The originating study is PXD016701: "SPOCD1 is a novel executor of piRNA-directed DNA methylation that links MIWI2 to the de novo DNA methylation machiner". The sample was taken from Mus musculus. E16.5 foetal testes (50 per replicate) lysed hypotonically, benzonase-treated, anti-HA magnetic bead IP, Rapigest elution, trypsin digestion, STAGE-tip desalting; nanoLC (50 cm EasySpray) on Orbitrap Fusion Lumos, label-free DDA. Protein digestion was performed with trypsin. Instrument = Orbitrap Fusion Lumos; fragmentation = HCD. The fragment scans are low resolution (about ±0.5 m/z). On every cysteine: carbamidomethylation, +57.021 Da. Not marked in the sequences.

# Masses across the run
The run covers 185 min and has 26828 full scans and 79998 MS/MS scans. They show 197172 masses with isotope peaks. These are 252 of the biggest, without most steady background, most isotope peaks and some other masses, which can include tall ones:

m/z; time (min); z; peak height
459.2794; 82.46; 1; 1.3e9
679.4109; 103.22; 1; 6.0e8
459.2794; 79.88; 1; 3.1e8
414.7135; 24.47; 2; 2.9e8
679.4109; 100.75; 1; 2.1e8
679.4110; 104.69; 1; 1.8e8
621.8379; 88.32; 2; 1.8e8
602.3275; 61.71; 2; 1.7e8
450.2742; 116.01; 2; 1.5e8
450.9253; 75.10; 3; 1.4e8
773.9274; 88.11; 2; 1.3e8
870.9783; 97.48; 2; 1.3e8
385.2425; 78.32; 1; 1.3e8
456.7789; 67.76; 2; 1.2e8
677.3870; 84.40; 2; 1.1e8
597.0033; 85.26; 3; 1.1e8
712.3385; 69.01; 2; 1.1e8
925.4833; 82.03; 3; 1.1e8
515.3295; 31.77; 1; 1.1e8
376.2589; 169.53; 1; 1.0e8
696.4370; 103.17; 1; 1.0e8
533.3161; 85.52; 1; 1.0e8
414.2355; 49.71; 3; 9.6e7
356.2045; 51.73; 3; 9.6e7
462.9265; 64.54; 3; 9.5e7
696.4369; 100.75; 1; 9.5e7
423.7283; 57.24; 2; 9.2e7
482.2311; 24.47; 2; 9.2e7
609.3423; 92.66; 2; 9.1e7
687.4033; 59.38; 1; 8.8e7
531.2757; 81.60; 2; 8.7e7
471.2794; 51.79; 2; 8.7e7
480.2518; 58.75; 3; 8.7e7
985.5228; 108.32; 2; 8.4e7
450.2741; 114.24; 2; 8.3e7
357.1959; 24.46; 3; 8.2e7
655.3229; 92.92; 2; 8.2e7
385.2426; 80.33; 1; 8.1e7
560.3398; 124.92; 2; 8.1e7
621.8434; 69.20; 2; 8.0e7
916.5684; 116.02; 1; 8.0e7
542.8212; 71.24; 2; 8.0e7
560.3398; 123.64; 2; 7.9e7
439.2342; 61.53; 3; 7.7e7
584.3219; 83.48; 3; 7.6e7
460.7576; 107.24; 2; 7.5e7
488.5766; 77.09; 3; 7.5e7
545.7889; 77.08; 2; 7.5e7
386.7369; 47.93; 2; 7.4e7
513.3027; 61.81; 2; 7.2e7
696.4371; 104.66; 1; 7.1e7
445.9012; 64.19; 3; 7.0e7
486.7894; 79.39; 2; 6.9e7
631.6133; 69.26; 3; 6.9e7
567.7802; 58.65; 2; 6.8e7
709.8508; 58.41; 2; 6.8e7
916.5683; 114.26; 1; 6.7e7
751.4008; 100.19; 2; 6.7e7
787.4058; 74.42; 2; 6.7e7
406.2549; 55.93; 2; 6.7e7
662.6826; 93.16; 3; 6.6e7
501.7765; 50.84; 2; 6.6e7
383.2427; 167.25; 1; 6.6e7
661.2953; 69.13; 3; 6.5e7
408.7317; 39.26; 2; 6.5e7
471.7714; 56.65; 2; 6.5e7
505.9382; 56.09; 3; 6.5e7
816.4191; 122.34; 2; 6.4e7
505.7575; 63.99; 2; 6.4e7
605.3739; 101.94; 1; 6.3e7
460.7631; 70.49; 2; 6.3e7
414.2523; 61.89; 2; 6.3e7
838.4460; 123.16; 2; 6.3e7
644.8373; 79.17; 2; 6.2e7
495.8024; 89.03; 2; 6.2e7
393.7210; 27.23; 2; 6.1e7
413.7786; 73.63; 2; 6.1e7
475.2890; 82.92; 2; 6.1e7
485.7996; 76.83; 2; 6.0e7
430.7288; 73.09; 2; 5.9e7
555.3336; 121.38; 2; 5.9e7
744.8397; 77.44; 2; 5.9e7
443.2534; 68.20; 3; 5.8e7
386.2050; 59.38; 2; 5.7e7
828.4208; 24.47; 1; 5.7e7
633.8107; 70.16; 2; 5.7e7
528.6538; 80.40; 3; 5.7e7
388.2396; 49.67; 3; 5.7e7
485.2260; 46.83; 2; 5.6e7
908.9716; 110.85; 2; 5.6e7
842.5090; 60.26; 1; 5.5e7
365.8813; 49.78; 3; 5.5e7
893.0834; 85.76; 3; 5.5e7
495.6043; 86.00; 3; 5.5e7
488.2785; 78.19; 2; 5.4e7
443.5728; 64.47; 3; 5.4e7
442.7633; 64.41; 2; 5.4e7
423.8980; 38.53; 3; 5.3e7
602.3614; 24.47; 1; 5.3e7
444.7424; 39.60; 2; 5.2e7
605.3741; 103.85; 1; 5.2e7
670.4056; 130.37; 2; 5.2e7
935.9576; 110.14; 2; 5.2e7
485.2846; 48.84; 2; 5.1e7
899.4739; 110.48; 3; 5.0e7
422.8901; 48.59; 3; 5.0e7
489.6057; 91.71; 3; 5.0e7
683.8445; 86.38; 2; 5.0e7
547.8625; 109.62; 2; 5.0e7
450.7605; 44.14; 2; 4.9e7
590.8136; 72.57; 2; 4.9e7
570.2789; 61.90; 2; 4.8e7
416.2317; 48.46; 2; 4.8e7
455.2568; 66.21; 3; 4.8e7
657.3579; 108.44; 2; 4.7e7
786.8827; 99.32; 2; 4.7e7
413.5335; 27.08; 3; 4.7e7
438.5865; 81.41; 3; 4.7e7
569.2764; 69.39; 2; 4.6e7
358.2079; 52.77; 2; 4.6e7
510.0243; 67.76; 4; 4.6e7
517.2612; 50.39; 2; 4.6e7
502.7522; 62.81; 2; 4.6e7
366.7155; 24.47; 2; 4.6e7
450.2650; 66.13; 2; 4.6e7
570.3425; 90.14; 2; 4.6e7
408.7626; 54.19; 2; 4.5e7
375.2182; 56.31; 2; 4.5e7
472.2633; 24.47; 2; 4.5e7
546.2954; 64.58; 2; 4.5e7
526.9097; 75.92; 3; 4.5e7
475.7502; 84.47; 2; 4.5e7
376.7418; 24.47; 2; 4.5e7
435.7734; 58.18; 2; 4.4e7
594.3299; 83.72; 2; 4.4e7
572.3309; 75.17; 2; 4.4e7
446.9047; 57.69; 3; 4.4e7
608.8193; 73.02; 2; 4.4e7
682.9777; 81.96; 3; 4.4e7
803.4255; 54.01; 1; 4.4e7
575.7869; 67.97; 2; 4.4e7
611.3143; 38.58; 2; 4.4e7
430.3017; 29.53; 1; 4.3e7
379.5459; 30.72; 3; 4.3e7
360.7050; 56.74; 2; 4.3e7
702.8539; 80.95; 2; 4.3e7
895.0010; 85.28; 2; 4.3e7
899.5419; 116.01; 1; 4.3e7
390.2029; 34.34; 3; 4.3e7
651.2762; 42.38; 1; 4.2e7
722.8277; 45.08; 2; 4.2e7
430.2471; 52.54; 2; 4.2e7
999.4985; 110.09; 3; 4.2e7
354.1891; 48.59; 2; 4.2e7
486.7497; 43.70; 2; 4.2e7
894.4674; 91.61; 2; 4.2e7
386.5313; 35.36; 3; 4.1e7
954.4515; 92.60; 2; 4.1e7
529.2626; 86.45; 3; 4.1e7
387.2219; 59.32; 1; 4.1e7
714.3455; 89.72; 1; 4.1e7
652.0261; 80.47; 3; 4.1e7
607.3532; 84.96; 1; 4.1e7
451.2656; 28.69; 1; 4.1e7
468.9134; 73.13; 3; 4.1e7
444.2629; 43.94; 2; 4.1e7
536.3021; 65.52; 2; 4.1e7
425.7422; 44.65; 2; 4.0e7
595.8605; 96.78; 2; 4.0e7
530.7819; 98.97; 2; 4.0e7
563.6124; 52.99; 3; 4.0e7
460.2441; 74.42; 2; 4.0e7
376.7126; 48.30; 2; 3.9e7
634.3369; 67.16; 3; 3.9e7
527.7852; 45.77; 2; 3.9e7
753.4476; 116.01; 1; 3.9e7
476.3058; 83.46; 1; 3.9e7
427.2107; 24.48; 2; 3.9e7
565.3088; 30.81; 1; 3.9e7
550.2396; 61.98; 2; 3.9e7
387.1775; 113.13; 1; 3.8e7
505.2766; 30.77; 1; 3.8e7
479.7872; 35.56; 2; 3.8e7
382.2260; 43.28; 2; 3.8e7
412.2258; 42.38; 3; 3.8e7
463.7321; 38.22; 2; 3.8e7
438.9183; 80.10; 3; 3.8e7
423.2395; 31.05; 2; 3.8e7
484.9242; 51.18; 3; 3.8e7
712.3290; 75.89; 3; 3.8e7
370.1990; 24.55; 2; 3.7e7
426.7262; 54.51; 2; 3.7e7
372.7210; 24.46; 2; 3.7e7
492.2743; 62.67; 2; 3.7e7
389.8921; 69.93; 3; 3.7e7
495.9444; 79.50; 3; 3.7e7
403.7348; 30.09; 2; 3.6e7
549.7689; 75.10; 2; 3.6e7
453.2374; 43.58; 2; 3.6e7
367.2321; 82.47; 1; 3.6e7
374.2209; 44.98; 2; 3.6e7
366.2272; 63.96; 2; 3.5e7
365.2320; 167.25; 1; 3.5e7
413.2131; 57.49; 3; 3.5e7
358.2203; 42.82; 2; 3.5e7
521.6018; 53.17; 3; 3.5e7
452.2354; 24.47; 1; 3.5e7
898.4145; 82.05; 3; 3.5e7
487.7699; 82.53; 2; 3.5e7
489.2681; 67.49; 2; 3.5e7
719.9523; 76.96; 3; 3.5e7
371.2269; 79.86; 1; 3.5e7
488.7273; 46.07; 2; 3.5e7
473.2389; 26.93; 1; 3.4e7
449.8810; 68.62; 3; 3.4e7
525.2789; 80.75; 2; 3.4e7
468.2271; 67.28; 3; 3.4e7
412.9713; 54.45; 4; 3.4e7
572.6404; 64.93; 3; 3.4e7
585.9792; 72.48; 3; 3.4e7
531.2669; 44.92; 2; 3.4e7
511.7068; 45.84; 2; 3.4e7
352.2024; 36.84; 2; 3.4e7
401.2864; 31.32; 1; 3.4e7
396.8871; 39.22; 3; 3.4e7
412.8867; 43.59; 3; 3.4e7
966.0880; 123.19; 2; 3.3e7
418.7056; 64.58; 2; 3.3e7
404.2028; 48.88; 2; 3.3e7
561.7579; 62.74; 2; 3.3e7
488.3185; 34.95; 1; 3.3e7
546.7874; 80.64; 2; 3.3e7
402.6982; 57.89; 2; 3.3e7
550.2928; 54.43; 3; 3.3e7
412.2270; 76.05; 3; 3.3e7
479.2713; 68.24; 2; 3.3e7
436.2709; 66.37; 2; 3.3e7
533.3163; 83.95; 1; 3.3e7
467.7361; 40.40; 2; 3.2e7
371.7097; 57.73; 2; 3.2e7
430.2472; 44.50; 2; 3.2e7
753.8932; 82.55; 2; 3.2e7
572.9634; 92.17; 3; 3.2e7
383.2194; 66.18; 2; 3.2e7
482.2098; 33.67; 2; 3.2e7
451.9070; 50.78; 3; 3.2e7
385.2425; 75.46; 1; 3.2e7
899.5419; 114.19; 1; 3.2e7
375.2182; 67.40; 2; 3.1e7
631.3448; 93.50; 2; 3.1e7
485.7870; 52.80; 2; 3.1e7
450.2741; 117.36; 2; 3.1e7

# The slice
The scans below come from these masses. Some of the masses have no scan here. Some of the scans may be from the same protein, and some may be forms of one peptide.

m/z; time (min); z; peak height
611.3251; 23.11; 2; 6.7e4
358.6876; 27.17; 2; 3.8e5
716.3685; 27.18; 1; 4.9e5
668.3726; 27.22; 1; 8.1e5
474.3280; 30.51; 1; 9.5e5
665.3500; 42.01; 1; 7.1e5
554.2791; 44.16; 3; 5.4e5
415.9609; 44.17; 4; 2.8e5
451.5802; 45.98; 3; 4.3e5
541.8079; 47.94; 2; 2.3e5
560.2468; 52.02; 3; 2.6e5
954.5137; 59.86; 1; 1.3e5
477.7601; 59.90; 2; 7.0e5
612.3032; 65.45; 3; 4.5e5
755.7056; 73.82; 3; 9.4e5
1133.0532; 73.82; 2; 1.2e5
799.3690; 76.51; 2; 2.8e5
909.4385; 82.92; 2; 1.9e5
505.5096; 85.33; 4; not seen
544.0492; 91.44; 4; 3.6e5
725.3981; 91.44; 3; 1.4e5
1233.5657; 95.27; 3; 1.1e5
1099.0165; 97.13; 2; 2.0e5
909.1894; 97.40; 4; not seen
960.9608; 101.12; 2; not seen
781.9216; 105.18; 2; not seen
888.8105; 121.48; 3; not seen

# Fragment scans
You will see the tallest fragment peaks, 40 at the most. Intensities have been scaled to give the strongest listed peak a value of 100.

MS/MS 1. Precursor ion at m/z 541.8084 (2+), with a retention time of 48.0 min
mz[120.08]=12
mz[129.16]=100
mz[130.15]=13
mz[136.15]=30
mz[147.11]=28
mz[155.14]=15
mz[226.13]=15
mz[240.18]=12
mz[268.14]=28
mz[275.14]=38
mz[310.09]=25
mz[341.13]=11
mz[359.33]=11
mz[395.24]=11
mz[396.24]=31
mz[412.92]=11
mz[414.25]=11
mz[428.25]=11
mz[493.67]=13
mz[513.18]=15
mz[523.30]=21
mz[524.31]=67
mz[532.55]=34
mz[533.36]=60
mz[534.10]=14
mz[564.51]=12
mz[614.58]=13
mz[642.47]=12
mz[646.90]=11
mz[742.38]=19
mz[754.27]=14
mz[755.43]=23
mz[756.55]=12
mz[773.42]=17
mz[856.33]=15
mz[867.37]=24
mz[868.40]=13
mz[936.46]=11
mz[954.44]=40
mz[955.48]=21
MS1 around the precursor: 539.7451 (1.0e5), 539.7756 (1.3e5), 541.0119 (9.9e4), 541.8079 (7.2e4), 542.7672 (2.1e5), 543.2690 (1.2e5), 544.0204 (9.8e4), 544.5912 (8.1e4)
Proposed sequence: KSLTETIYK
Chance of being right: 0.99
Also possible: none
From: 7SK snRNA methylphosphate capping enzyme (Mepce, Q8K3A9)
Ions assigned: y(1)-18 at 129.16; immonium Y at 136.15; y(1) at 147.11; y(2) at 310.09; y(4) at 524.31; precursor-18^2 at 532.55; y(6) at 754.27; b(7)-18 at 755.43; b(7)-18 isotope at 756.55; b(7) at 773.42; y(7) at 867.37; y(7) isotope at 868.40; b(8) at 936.46; y(8) at 954.44; y(8) isotope at 955.48

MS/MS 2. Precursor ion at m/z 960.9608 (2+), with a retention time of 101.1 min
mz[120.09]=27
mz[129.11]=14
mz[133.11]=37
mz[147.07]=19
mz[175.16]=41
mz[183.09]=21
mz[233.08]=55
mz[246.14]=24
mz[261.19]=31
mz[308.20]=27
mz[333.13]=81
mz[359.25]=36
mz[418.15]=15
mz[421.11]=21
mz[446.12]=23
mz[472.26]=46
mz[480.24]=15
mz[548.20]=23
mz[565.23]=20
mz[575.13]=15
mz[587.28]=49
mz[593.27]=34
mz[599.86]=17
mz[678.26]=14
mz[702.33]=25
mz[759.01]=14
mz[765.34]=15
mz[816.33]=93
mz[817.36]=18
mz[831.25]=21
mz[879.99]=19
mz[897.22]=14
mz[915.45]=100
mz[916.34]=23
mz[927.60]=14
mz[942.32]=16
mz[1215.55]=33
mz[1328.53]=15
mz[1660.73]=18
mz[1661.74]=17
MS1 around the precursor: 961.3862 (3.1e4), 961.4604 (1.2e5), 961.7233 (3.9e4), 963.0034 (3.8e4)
Proposed sequence: IFCGDLGNEVNDDILAR
Chance of being right: 0.99
Also possible: none
From: RNA-binding protein 42 (Rbm42, Q91V81)
Ions assigned: immonium F at 120.09; y(1) at 175.16; a(2) at 233.08; y(2) at 246.14; b(2) at 261.19; y(3) at 359.25; b(3) at 421.11; y(4) at 472.26; a(5) at 565.23; b(5)-18 at 575.13; y(5) at 587.28; b(5) at 593.27; a(6) at 678.26; y(6) at 702.33; y(7) at 816.33; y(7) isotope at 817.36; y(15)^2 at 831.25; y(8) at 915.45; y(8) isotope at 916.34; y(11) at 1215.55; y(12) at 1328.53; y(15) at 1660.73; y(15) isotope at 1661.74

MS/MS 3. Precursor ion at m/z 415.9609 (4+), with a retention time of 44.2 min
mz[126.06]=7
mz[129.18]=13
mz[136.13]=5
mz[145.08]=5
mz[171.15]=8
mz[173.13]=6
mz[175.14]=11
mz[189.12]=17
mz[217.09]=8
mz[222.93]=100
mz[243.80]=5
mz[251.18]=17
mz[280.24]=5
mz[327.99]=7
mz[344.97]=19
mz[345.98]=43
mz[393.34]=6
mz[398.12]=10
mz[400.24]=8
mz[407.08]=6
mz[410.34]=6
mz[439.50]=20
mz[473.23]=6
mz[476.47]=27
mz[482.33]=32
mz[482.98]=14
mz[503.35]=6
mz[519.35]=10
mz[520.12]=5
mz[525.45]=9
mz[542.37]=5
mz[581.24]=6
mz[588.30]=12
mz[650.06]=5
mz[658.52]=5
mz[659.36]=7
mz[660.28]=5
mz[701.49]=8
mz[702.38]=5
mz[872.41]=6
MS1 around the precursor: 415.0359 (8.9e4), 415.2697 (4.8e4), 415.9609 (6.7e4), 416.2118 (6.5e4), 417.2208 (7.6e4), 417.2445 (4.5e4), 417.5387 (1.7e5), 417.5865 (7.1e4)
Proposed sequence: SEESSSRLPEDIRR
Chance of being right: 0.99
Also possible: none
From: Cytoskeleton-associated protein 4 (Ckap4, Q8BMK4)
Ions assigned: y(1) at 175.14; a(2) at 189.12; b(2) at 217.09; y(3)^2 at 222.93; y(4)^2 at 280.24; y(5)^2 at 344.97; b(3) at 345.98; y(6)^2 at 393.34; y(12)-18^3 at 476.47; y(12)^3 at 482.33; y(13)^3 at 525.45; y(4)-17 at 542.37; y(11)^2 at 658.52

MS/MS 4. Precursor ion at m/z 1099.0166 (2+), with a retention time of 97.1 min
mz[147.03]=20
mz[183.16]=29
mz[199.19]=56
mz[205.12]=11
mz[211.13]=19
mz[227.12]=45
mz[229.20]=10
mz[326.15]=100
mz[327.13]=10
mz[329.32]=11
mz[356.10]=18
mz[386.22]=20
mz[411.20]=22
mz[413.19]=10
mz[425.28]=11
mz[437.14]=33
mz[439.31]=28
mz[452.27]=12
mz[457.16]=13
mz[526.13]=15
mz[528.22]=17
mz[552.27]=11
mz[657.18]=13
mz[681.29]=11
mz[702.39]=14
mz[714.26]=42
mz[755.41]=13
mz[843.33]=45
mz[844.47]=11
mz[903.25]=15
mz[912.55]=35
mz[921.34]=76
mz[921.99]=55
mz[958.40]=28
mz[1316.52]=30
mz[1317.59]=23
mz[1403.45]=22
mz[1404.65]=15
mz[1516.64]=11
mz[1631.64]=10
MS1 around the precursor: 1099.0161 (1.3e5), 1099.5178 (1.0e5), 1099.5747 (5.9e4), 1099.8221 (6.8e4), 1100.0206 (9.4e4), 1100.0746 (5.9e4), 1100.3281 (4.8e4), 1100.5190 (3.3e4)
Proposed sequence: LLEPLDLSGGDEDEGEAAGGPR
Chance of being right: 0.99
Also possible: none
From: Superkiller complex protein 2 (Skic2, Q6NZR5)
Ions assigned: a(2) at 199.19; b(2) at 227.12; y(3) at 329.32; b(3) at 356.10; y(4) at 386.22; a(4) at 425.28; y(5) at 457.16; y(6) at 528.22; y(7) at 657.18; b(6) at 681.29; y(15)^2 at 702.39; y(8) at 714.26; y(9) at 843.33; y(9) isotope at 844.47; y(19)-18^2 at 912.55; y(19)^2 at 921.34; y(10) at 958.40; y(14) at 1316.52; y(14) isotope at 1317.59; y(15) at 1403.45; y(16) at 1516.64; y(17) at 1631.64

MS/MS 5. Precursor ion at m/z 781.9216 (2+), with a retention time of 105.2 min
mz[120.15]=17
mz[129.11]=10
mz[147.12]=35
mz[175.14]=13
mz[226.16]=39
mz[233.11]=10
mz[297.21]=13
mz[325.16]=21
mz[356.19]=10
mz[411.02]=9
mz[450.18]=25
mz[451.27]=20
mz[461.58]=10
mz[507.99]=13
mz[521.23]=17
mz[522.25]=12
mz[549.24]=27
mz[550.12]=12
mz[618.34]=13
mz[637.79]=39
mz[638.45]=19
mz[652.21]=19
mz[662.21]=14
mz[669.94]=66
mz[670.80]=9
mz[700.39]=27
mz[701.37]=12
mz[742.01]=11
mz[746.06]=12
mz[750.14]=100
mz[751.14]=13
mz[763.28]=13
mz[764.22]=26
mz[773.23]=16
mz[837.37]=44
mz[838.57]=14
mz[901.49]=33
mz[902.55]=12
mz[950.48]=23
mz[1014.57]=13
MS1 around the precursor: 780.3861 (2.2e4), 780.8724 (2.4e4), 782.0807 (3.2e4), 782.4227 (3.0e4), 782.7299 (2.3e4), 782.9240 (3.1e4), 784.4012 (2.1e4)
Proposed sequence: (pyro)-QLPQVLHM(ox)SELLR
Chance of being right: 0.99
Also possible: none
From: Superkiller complex protein 2 (Skic2, Q6NZR5)
Ions assigned: y(1) at 175.14; b(4) at 450.18; y(8)^2 at 507.99; a(5) at 521.23; b(5) at 549.24; b(5) isotope at 550.12; b(11)^2 at 638.45; b(6) at 662.21; y(11)^2 at 669.94; y(6) at 764.22; y(7) at 901.49; y(7) isotope at 902.55; y(8) at 1014.57

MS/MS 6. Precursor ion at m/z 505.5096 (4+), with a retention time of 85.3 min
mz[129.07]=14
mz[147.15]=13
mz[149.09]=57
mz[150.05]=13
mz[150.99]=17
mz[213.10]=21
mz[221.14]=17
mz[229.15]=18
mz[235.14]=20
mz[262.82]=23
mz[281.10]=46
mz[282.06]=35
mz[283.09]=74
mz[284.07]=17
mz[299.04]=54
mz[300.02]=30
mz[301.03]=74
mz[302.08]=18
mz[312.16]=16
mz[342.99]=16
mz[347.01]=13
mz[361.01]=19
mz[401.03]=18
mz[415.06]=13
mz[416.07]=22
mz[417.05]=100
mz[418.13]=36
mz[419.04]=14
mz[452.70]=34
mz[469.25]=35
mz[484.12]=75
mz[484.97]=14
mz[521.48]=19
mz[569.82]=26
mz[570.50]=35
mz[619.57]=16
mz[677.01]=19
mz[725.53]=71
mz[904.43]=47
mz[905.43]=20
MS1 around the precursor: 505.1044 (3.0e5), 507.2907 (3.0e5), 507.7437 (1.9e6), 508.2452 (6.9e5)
Proposed sequence: DKGPATPDVPHPDDLIGFK
Chance of being right: 0.99
Also possible: none
From: Superkiller complex protein 2 (Skic2, Q6NZR5)
Ions assigned: y(1)-18 at 129.07; y(1) at 147.15; b(3)^2 at 150.99; b(5)^2 at 235.14; b(3)-18 at 283.09; b(3) at 301.03; y(6)^2 at 347.01; y(8)^2 at 452.70; b(5) at 469.25; y(13)^3 at 484.12; y(9)^2 at 521.48; y(10)^2 at 569.82; y(11)^2 at 619.57; y(12)^2 at 677.01; y(13)^2 at 725.53; y(8) at 904.43; y(8) isotope at 905.43

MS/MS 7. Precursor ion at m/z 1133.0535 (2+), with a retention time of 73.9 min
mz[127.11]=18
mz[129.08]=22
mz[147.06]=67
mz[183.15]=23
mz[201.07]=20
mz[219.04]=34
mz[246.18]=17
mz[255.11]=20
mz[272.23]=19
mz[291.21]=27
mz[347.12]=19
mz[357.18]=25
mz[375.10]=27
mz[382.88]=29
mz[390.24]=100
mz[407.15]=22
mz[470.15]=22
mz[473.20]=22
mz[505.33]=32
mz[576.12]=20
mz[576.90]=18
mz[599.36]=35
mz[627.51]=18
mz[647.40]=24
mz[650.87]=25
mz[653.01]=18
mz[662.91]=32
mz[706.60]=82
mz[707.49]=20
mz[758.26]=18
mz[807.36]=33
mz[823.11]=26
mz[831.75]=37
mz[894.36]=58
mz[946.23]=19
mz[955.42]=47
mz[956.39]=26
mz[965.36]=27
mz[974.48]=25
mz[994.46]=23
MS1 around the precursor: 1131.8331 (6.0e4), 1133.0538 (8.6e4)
Proposed sequence: STVSLDQKDVNLASCAADGSVK
Chance of being right: 0.99
Also possible: none
From: U4/U6 small nuclear ribonucleoprotein Prp4 (Prpf4, Q9DAW6)
Ions assigned: y(1)-18 at 129.08; y(1) at 147.06; y(2) at 246.18; a(4) at 347.12; b(4)-18 at 357.18; b(4) at 375.10; y(4) at 390.24; y(5) at 505.33; y(7) at 647.40; b(12)^2 at 650.87; y(8) at 807.36; y(16)^2 at 831.75; y(9) at 894.36; y(18)^2 at 946.23; y(10) at 965.36; b(9) at 974.48

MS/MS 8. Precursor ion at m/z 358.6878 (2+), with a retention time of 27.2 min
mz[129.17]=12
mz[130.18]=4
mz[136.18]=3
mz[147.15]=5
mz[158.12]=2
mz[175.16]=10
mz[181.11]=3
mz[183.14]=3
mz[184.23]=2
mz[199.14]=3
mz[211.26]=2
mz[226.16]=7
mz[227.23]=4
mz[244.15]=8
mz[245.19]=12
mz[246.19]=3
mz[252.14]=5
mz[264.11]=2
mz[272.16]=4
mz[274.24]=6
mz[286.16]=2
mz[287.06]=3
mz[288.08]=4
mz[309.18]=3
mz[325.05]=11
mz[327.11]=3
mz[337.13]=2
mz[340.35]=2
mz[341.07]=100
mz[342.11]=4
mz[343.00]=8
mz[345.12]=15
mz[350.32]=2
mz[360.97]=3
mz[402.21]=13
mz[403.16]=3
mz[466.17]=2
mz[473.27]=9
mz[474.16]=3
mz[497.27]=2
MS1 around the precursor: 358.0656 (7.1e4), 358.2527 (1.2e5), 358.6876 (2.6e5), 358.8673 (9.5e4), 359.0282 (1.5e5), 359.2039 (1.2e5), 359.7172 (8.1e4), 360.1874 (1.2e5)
Proposed sequence: ENAGAVR
Chance of being right: 0.98
Also possible: none
From: RNA-binding protein 14 (Rbm14, Q8C2Q3)
Ions assigned: y(1)-17 at 158.12; y(1) at 175.16; b(2)-18 at 226.16; b(2) at 244.15; y(2) at 274.24; a(3) at 287.06; y(3) at 345.12; y(4) at 402.21; y(4) isotope at 403.16; y(5) at 473.27; y(5) isotope at 474.16

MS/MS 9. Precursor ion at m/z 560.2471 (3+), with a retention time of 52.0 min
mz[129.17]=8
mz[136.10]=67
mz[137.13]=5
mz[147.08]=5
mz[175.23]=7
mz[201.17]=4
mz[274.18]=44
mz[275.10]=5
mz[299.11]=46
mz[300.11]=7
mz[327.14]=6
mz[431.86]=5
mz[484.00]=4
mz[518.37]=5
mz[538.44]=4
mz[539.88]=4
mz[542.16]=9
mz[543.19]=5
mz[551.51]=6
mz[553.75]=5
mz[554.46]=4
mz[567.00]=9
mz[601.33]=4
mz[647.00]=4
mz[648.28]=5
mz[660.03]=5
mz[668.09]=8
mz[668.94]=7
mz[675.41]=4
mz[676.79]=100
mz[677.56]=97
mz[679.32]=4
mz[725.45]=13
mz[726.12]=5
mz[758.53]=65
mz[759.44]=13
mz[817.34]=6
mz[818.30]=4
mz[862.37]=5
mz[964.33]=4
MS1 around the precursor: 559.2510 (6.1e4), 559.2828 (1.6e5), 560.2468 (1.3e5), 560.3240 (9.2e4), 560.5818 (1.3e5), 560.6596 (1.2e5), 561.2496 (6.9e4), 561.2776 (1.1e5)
Proposed sequence: YYGYRNPSCEDVR
Chance of being right: 0.99
Also possible: none
From: 7SK snRNA methylphosphate capping enzyme (Mepce, Q8K3A9)
Ions assigned: immonium Y at 136.10; y(1) at 175.23; y(2) at 274.18; a(2) at 299.11; b(2) at 327.14; y(7)^2 at 431.86; y(4) at 518.37; y(9)^2 at 567.00; y(10)^2 at 648.28; y(11)^2 at 676.79; y(12)^2 at 758.53; b(6) at 817.34; b(6) isotope at 818.30; y(7) at 862.37

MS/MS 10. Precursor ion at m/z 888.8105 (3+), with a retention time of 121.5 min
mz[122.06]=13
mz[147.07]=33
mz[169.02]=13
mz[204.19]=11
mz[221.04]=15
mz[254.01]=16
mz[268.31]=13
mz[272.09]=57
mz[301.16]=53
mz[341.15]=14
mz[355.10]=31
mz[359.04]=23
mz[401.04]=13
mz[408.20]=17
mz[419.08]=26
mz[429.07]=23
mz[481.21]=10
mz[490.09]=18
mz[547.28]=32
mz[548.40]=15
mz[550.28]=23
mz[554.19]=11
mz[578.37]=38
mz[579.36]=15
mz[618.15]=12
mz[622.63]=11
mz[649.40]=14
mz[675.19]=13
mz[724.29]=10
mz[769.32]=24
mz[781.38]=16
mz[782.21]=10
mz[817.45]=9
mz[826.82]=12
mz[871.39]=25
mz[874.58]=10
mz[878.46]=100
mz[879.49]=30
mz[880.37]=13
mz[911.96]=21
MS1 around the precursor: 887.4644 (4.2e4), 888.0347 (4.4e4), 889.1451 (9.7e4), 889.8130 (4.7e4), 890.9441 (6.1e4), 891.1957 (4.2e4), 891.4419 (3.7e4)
Proposed sequence: (ac)-ASAM(ox)AGAGPAPGLPVAGGPVVPGPGVGIPGK
Chance of being right: 0.90
Also possible: none
From: RNA-binding protein 42 (Rbm42, Q91V81)
Ions assigned: y(1) at 147.07; y(2) at 204.19; b(3)-18 at 254.01; b(3) at 272.09; y(3) at 301.16; b(4)-18 at 401.04; b(4) at 419.08; b(5) at 490.09; b(6) at 547.28; b(6) isotope at 548.40; b(7) at 618.15; b(8) at 675.19; y(8) at 724.29; y(9) at 781.38; y(9) isotope at 782.21; y(10) at 878.46; y(10) isotope at 879.49; y(21)^2 at 911.96

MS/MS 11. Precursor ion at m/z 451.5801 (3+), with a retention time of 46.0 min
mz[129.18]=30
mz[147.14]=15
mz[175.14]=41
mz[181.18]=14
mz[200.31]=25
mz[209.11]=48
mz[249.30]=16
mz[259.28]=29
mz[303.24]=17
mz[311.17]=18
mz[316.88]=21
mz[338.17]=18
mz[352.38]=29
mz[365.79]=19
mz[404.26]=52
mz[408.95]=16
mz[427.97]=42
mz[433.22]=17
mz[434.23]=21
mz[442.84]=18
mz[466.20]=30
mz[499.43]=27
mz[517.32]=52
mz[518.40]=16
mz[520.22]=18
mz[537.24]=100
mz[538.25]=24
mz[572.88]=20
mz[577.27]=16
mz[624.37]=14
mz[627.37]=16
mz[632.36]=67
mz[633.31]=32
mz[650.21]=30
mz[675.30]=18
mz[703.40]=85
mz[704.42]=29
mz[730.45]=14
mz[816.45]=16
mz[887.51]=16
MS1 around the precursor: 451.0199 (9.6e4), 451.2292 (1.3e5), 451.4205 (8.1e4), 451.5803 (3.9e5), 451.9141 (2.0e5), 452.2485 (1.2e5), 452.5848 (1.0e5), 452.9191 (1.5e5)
Proposed sequence: AHEQALADLTKR
Chance of being right: 0.99
Also possible: none
From: Superkiller complex protein 2 (Skic2, Q6NZR5)
Ions assigned: y(1) at 175.14; a(2) at 181.18; b(2) at 209.11; y(4)^2 at 259.28; y(2) at 303.24; y(5)^2 or b(6)-18^2 at 316.88; b(3) at 338.17; y(6)^2 or b(7)-18^2 at 352.38; y(3) at 404.26; y(7)^2 at 408.95; y(11)^3 at 427.97; b(4) at 466.20; y(9)-18^2 or y(4)-18 at 499.43; y(4) at 517.32; y(4) isotope at 518.40; b(5)-17 at 520.22; b(5) at 537.24; b(5) isotope at 538.25; y(10)^2 at 572.88; y(5) at 632.36; y(5) isotope at 633.31; b(6) at 650.21; y(6) at 703.40; y(6) isotope at 704.42; y(7) at 816.45; y(8) at 887.51

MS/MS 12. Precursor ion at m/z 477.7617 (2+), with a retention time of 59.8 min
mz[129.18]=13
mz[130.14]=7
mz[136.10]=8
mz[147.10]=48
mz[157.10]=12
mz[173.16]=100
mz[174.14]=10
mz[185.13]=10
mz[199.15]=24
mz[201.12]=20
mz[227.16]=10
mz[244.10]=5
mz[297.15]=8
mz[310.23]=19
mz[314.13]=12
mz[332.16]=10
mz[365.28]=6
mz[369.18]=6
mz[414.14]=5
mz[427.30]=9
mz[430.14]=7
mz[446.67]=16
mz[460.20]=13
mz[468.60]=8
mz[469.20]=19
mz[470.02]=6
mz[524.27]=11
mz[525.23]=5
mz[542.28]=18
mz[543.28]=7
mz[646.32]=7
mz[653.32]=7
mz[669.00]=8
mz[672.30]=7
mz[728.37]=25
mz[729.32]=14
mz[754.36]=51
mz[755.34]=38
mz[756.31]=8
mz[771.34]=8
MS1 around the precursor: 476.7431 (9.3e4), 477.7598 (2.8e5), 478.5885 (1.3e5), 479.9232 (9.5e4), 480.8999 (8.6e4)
Against scan 1, this peptide measures about 128.09 Da lighter. Shared peaks include scan 1's y(1), y(2), y(4) and y(6).
Proposed sequence: SLTETIYK
Chance of being right: 0.98
Also possible: none
From: 7SK snRNA methylphosphate capping enzyme (Mepce, Q8K3A9)
Ions assigned: y(1)-18 at 129.18; immonium Y at 136.10; y(1) at 147.10; a(2) at 173.16; b(2) at 201.12; y(2) at 310.23; b(4)-17 at 414.14; y(4) at 524.27; y(5) at 653.32; y(6) at 754.36

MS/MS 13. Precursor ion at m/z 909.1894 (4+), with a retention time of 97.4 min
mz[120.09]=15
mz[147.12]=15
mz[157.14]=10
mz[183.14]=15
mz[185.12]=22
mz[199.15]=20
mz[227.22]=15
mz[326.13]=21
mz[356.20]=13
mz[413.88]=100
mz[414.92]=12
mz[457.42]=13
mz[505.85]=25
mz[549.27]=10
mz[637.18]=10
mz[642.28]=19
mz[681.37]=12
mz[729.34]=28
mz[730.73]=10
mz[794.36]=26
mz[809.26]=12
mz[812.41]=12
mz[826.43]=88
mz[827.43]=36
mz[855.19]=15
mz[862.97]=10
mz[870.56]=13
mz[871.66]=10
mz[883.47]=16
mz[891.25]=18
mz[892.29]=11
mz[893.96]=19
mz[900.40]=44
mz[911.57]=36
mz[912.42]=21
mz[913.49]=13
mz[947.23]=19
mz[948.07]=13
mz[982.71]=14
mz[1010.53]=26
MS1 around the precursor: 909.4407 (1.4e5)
Proposed sequence: LLEPLDLSGGDEDEGEAAGGPRGDNASPSPSGTPLVR at M+1
Chance of being right: 0.90
Also possible: none
From: Superkiller complex protein 2 (Skic2, Q6NZR5)
Ions assigned: y(1)-18 at 157.14; a(2) at 199.15; b(2) or b(4)^2 at 227.22; b(3) at 356.20; y(8)^2 at 413.88; y(9)^2 at 457.42; y(10)^2 at 505.85; y(11)^2 or b(5)-17 at 549.27; y(6) at 642.28; b(6) at 681.37; y(7) at 729.34; b(7) at 794.36; y(8) at 826.43; y(8) isotope at 827.43; y(19)^2 at 911.57; y(9) at 913.49; y(20)^2 or y(30)^3 at 947.23; y(21)^2 at 982.71; y(10) at 1010.53

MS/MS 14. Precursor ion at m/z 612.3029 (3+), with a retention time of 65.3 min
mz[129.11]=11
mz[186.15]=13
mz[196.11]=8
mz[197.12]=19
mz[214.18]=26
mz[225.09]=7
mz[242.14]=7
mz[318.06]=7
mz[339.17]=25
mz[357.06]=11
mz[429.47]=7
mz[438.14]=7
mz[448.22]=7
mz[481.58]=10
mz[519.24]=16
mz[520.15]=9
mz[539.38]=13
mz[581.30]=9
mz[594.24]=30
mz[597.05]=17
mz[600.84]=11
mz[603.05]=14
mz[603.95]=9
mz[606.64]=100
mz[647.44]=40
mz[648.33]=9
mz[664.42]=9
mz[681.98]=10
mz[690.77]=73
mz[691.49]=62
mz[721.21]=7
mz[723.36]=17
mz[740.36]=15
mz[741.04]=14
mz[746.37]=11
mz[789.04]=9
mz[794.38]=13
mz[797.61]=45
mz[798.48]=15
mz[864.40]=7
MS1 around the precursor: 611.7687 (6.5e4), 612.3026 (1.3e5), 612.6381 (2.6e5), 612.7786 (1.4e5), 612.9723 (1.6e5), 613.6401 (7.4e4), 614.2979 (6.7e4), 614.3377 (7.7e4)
Proposed sequence: QINVSTDDSEVKACLR
Chance of being right: 0.99
Also possible: none
From: U4/U6 small nuclear ribonucleoprotein Prp4 (Prpf4, Q9DAW6)
Ions assigned: a(2) at 214.18; b(2) at 242.14; b(3)-17 at 339.17; y(3) at 448.22; y(8)^2 at 481.58; y(4) at 519.24; y(9)^2 at 539.38; y(10)^2 at 597.05; precursor-18^3 at 606.64; y(5) or y(11)^2 at 647.44; y(12)-18^2 at 681.98; y(12)^2 at 690.77; y(13)^2 or b(7)-18 at 740.36; y(6) at 746.37; y(14)^2 at 797.61

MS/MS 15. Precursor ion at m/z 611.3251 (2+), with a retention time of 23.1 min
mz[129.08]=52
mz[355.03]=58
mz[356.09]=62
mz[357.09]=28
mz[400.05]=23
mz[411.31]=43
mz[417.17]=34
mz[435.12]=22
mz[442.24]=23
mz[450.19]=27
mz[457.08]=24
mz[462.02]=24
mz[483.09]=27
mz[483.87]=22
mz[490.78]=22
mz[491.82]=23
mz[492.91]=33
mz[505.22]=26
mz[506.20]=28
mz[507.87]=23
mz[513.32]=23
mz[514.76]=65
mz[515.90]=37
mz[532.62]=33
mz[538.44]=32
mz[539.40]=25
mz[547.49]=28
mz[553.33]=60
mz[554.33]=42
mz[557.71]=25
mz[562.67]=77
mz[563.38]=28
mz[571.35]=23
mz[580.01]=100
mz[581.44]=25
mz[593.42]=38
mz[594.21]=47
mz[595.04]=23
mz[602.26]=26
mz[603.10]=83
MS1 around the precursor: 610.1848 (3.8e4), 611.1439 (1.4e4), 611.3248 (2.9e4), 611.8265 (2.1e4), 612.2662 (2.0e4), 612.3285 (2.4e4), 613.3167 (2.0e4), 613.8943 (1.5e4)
Proposed sequence: KQSSTADTQKK
Chance of being right: 0.70
Also possible: none
From: Nuclear mitotic apparatus protein 1 (Numa1, E9Q7G0), if the peptide is right
Ions assigned: y(1)-18 at 129.08; y(10)^2 at 547.49

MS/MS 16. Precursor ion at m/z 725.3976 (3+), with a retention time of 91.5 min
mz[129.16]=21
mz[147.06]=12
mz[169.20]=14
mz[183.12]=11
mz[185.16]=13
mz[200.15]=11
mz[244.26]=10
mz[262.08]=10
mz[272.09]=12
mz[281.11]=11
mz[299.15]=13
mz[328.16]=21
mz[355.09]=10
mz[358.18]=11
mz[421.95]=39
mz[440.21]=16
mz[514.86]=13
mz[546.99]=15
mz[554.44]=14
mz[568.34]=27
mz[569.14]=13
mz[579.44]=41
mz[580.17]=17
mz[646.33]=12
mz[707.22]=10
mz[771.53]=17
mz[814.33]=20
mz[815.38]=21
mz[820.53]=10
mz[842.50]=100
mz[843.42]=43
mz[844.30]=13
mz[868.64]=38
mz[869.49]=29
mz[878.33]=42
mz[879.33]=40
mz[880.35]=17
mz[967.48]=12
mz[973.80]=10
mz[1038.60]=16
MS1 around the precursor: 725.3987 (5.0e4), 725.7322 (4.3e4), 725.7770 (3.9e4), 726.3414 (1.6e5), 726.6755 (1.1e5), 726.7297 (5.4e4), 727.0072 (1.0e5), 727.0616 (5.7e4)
Proposed sequence: GVDFAPKDHPAPVPGLLSLSR at M+1
Chance of being right: 0.85
Also possible: none
From: Superkiller complex protein 2 (Skic2, Q6NZR5)
Ions assigned: a(2) at 129.16; a(3) or y(2)-18 at 244.26; y(2) at 262.08; b(3) at 272.09; b(7)^2 or y(3)-17 at 358.18; y(8)^2 at 421.95; b(11)^2 at 568.34; y(8) at 842.50; y(8) isotope at 843.42; y(17)^2 at 878.33; b(9) at 967.48; y(10) at 1038.60

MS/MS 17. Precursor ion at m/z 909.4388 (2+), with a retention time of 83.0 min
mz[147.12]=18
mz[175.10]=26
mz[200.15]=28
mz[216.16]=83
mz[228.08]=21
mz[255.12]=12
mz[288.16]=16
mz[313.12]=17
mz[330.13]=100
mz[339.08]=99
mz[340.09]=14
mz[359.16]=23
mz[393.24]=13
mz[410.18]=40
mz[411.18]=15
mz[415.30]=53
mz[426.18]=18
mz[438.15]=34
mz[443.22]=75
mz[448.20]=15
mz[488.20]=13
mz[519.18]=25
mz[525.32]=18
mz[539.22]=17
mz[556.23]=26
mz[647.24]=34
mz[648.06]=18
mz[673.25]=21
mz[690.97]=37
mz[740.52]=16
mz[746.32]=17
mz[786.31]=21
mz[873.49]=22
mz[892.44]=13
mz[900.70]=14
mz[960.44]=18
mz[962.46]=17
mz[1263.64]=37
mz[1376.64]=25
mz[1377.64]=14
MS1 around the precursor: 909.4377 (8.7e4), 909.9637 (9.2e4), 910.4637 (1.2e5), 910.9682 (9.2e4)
Compared with scan 14, this peptide measures about 17.02 Da lighter. Recurring here: that scan's y(3), y(4), y(6), y(9)^2 and y(12)^2.
Proposed sequence: (pyro)-QINVSTDDSEVKACLR
Chance of being right: 0.99
Also possible: none
From: U4/U6 small nuclear ribonucleoprotein Prp4 (Prpf4, Q9DAW6)
Ions assigned: y(1) at 175.10; y(2) at 288.16; b(3) at 339.08; a(4) at 410.18; b(4) at 438.15; y(3) at 448.20; y(4) at 519.18; b(5) at 525.32; y(9)^2 at 539.22; y(5) or y(11)^2 at 647.24; y(12)^2 at 690.97; y(13)^2 at 740.52; y(6) at 746.32; precursor-18^2 at 900.70; y(8) at 962.46

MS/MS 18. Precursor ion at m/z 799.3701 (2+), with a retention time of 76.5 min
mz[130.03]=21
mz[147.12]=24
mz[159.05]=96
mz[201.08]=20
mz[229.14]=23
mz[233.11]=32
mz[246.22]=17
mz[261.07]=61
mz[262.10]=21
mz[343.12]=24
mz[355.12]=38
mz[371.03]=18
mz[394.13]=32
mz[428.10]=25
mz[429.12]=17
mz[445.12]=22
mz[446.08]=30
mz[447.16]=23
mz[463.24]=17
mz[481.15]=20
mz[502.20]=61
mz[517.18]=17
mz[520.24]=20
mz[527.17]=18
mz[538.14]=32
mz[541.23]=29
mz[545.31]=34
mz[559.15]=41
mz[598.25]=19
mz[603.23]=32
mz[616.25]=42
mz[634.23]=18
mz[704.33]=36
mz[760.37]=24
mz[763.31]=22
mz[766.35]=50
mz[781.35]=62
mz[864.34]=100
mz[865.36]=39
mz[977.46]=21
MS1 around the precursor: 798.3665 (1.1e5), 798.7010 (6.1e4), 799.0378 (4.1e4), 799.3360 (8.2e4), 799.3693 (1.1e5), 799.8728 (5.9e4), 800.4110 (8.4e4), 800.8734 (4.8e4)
Proposed sequence: MEWSSICTTQQVK
Chance of being right: 0.99
Also possible: none
From: General transcription factor 3C polypeptide 4 (Gtf3c4, Q8BMQ2)
Ions assigned: y(1)-17 at 130.03; y(1) at 147.12; immonium W at 159.05; y(2)-17 at 229.14; a(2) at 233.11; y(2) at 246.22; b(2) at 261.07; b(3) at 447.16; y(4) at 502.20; y(5) at 603.23; y(6) at 704.33; y(7) at 864.34; y(7) isotope at 865.36; y(8) at 977.46

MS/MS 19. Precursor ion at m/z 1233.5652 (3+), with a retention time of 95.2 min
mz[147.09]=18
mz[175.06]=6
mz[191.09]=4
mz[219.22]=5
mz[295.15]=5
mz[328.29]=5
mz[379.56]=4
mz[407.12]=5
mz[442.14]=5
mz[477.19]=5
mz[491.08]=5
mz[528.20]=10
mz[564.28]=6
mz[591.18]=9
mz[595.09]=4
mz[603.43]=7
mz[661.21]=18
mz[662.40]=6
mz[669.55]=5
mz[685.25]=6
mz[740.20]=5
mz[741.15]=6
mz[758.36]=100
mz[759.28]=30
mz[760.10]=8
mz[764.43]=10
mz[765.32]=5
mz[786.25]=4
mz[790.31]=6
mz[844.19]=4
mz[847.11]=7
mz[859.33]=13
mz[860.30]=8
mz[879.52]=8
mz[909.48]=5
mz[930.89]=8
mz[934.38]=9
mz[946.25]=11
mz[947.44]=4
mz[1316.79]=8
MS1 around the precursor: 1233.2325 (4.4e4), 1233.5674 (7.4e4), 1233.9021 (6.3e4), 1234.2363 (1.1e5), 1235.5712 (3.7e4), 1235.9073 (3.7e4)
Proposed sequence: GQPGSAYDGTGQPSAAYLSMSQGAVANANSTPPPYER at M+1
Chance of being right: 0.90
Also possible: none
From: RNA-binding protein 14 (Rbm14, Q8C2Q3)
Ions assigned: y(1) at 175.06; y(4) at 564.28; b(7) or y(5) at 661.21; y(6) at 758.36; y(6) isotope at 759.28; y(7) at 859.33; y(7) isotope at 860.30; b(10) at 934.38; y(8) at 946.25; y(8) isotope at 947.44

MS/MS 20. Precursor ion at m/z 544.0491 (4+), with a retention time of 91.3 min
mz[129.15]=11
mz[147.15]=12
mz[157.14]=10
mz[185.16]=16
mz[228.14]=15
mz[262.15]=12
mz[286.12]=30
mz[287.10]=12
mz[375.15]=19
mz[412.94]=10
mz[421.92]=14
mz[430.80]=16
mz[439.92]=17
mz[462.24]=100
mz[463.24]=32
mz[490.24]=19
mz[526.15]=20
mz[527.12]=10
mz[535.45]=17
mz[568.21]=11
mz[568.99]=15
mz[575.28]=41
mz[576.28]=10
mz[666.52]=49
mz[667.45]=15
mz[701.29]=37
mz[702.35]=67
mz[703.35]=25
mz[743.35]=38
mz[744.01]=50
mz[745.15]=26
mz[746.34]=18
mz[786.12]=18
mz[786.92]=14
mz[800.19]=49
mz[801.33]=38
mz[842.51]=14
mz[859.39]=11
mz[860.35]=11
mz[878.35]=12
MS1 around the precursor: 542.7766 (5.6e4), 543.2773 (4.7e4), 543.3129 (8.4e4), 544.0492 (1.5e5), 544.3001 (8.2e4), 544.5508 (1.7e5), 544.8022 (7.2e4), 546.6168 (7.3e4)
Proposed sequence: GVDFAPKDHPAPVPGLLSLSR
Chance of being right: 0.99
Also possible: none
From: Superkiller complex protein 2 (Skic2, Q6NZR5)
Ions assigned: b(2) or y(1)-18 at 157.14; y(2) at 262.15; y(3) at 375.15; y(8)^2 at 421.92; y(4) at 462.24; y(4) isotope at 463.24; b(5) at 490.24; b(11)^2 at 568.21; y(5) at 575.28; y(5) isotope at 576.28; b(13)^2 at 666.52; b(15)^2 at 743.35; b(16)^2 at 800.19; y(8) or y(16)^2 at 842.51; y(17)^2 at 878.35

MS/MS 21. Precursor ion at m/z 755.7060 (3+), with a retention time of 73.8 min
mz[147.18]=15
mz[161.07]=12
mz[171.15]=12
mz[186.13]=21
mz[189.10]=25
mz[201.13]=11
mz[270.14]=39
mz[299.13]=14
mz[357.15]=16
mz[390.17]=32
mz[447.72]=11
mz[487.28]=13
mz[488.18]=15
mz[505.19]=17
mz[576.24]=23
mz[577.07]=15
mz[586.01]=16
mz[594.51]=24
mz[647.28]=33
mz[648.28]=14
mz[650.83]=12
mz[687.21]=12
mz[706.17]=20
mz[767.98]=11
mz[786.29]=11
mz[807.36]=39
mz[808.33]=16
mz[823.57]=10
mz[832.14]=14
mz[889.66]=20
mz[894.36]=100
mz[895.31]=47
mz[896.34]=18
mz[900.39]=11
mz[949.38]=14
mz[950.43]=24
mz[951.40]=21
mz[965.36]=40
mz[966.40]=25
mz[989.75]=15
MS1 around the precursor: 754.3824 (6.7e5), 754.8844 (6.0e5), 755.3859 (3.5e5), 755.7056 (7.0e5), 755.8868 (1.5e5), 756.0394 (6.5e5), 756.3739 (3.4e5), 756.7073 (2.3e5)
Same neutral mass as scan 7, at another charge and at about the same time. Shared peaks include that scan's y(1), y(4), y(5), y(7), y(8), y(9), y(10) and y(16)^2.
Proposed sequence: STVSLDQKDVNLASCAADGSVK
Chance of being right: 0.99
Also possible: none
From: U4/U6 small nuclear ribonucleoprotein Prp4 (Prpf4, Q9DAW6)
Ions assigned: y(1) at 147.18; a(2) at 161.07; b(2) at 189.10; b(3)-18 at 270.14; b(4)-18 at 357.15; y(4) at 390.17; y(9)^2 at 447.72; y(5) at 505.19; y(6) at 576.24; b(11)^2 at 594.51; y(7) at 647.28; y(7) isotope at 648.28; b(12)^2 at 650.83; y(15)^2 at 767.98; y(8) at 807.36; y(8) isotope at 808.33; y(16)^2 at 832.14; y(17)^2 at 889.66; y(9) at 894.36; y(9) isotope at 895.31; y(10) at 965.36; y(10) isotope at 966.40; y(19)^2 at 989.75

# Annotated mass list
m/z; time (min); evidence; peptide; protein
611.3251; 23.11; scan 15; KQSSTADTQKK (uncertain); Numa1, if the peptide is right
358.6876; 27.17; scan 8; ENAGAVR; Rbm14
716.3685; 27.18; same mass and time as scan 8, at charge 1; ENAGAVR; Rbm14
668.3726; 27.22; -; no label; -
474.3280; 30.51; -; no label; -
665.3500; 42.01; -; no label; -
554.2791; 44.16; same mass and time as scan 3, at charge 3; SEESSSRLPEDIRR; Ckap4
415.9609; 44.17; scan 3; SEESSSRLPEDIRR; Ckap4
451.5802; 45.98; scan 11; AHEQALADLTKR; Skic2
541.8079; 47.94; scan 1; KSLTETIYK; Mepce
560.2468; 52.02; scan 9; YYGYRNPSCEDVR; Mepce
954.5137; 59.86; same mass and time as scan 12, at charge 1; SLTETIYK; Mepce
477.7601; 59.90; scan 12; SLTETIYK; Mepce
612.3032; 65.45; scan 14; QINVSTDDSEVKACLR; Prpf4
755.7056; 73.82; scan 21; STVSLDQKDVNLASCAADGSVK; Prpf4
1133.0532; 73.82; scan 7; STVSLDQKDVNLASCAADGSVK; Prpf4
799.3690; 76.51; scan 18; MEWSSICTTQQVK; Gtf3c4
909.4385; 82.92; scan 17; (pyro)-QINVSTDDSEVKACLR; Prpf4
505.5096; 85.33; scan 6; DKGPATPDVPHPDDLIGFK; Skic2
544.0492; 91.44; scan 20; GVDFAPKDHPAPVPGLLSLSR; Skic2
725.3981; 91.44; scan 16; GVDFAPKDHPAPVPGLLSLSR at M+1; Skic2
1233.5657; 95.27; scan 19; GQPGSAYDGTGQPSAAYLSMSQGAVANANSTPPPYER at M+1; Rbm14
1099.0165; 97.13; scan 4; LLEPLDLSGGDEDEGEAAGGPR; Skic2
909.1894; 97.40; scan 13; LLEPLDLSGGDEDEGEAAGGPRGDNASPSPSGTPLVR at M+1; Skic2
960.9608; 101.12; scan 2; IFCGDLGNEVNDDILAR; Rbm42
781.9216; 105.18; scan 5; (pyro)-QLPQVLHM(ox)SELLR; Skic2
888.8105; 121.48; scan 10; (ac)-ASAM(ox)AGAGPAPGLPVAGGPVVPGPGVGIPGK; Rbm42

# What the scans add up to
- Scans 1, 9 and 12: 3 peptides of 7SK snRNA methylphosphate capping enzyme (Mepce, Q8K3A9). These scans cover residues 398-410 and 604-612 of its 666 residues.
- Scans 2 and 10: 2 peptides of RNA-binding protein 42 (Rbm42, Q91V81). These scans cover residues 2-32 and 381-397 of its 478 residues.
- Scans 4, 5, 6, 11, 13, 16 and 20: 6 peptides of Superkiller complex protein 2 (Skic2, Q6NZR5). These scans cover residues 193-250, 614-626, 778-789 and 885-903 of its 1244 residues.
- Scans 7, 14, 17 and 21: 2 peptides of U4/U6 small nuclear ribonucleoprotein Prp4 (Prpf4, Q9DAW6). These scans cover residues 97-112 and 284-305 of its 521 residues.
- Scans 8 and 19: 2 peptides of RNA-binding protein 14 (Rbm14, Q8C2Q3). These scans cover residues 44-50 and 542-578 of its 669 residues.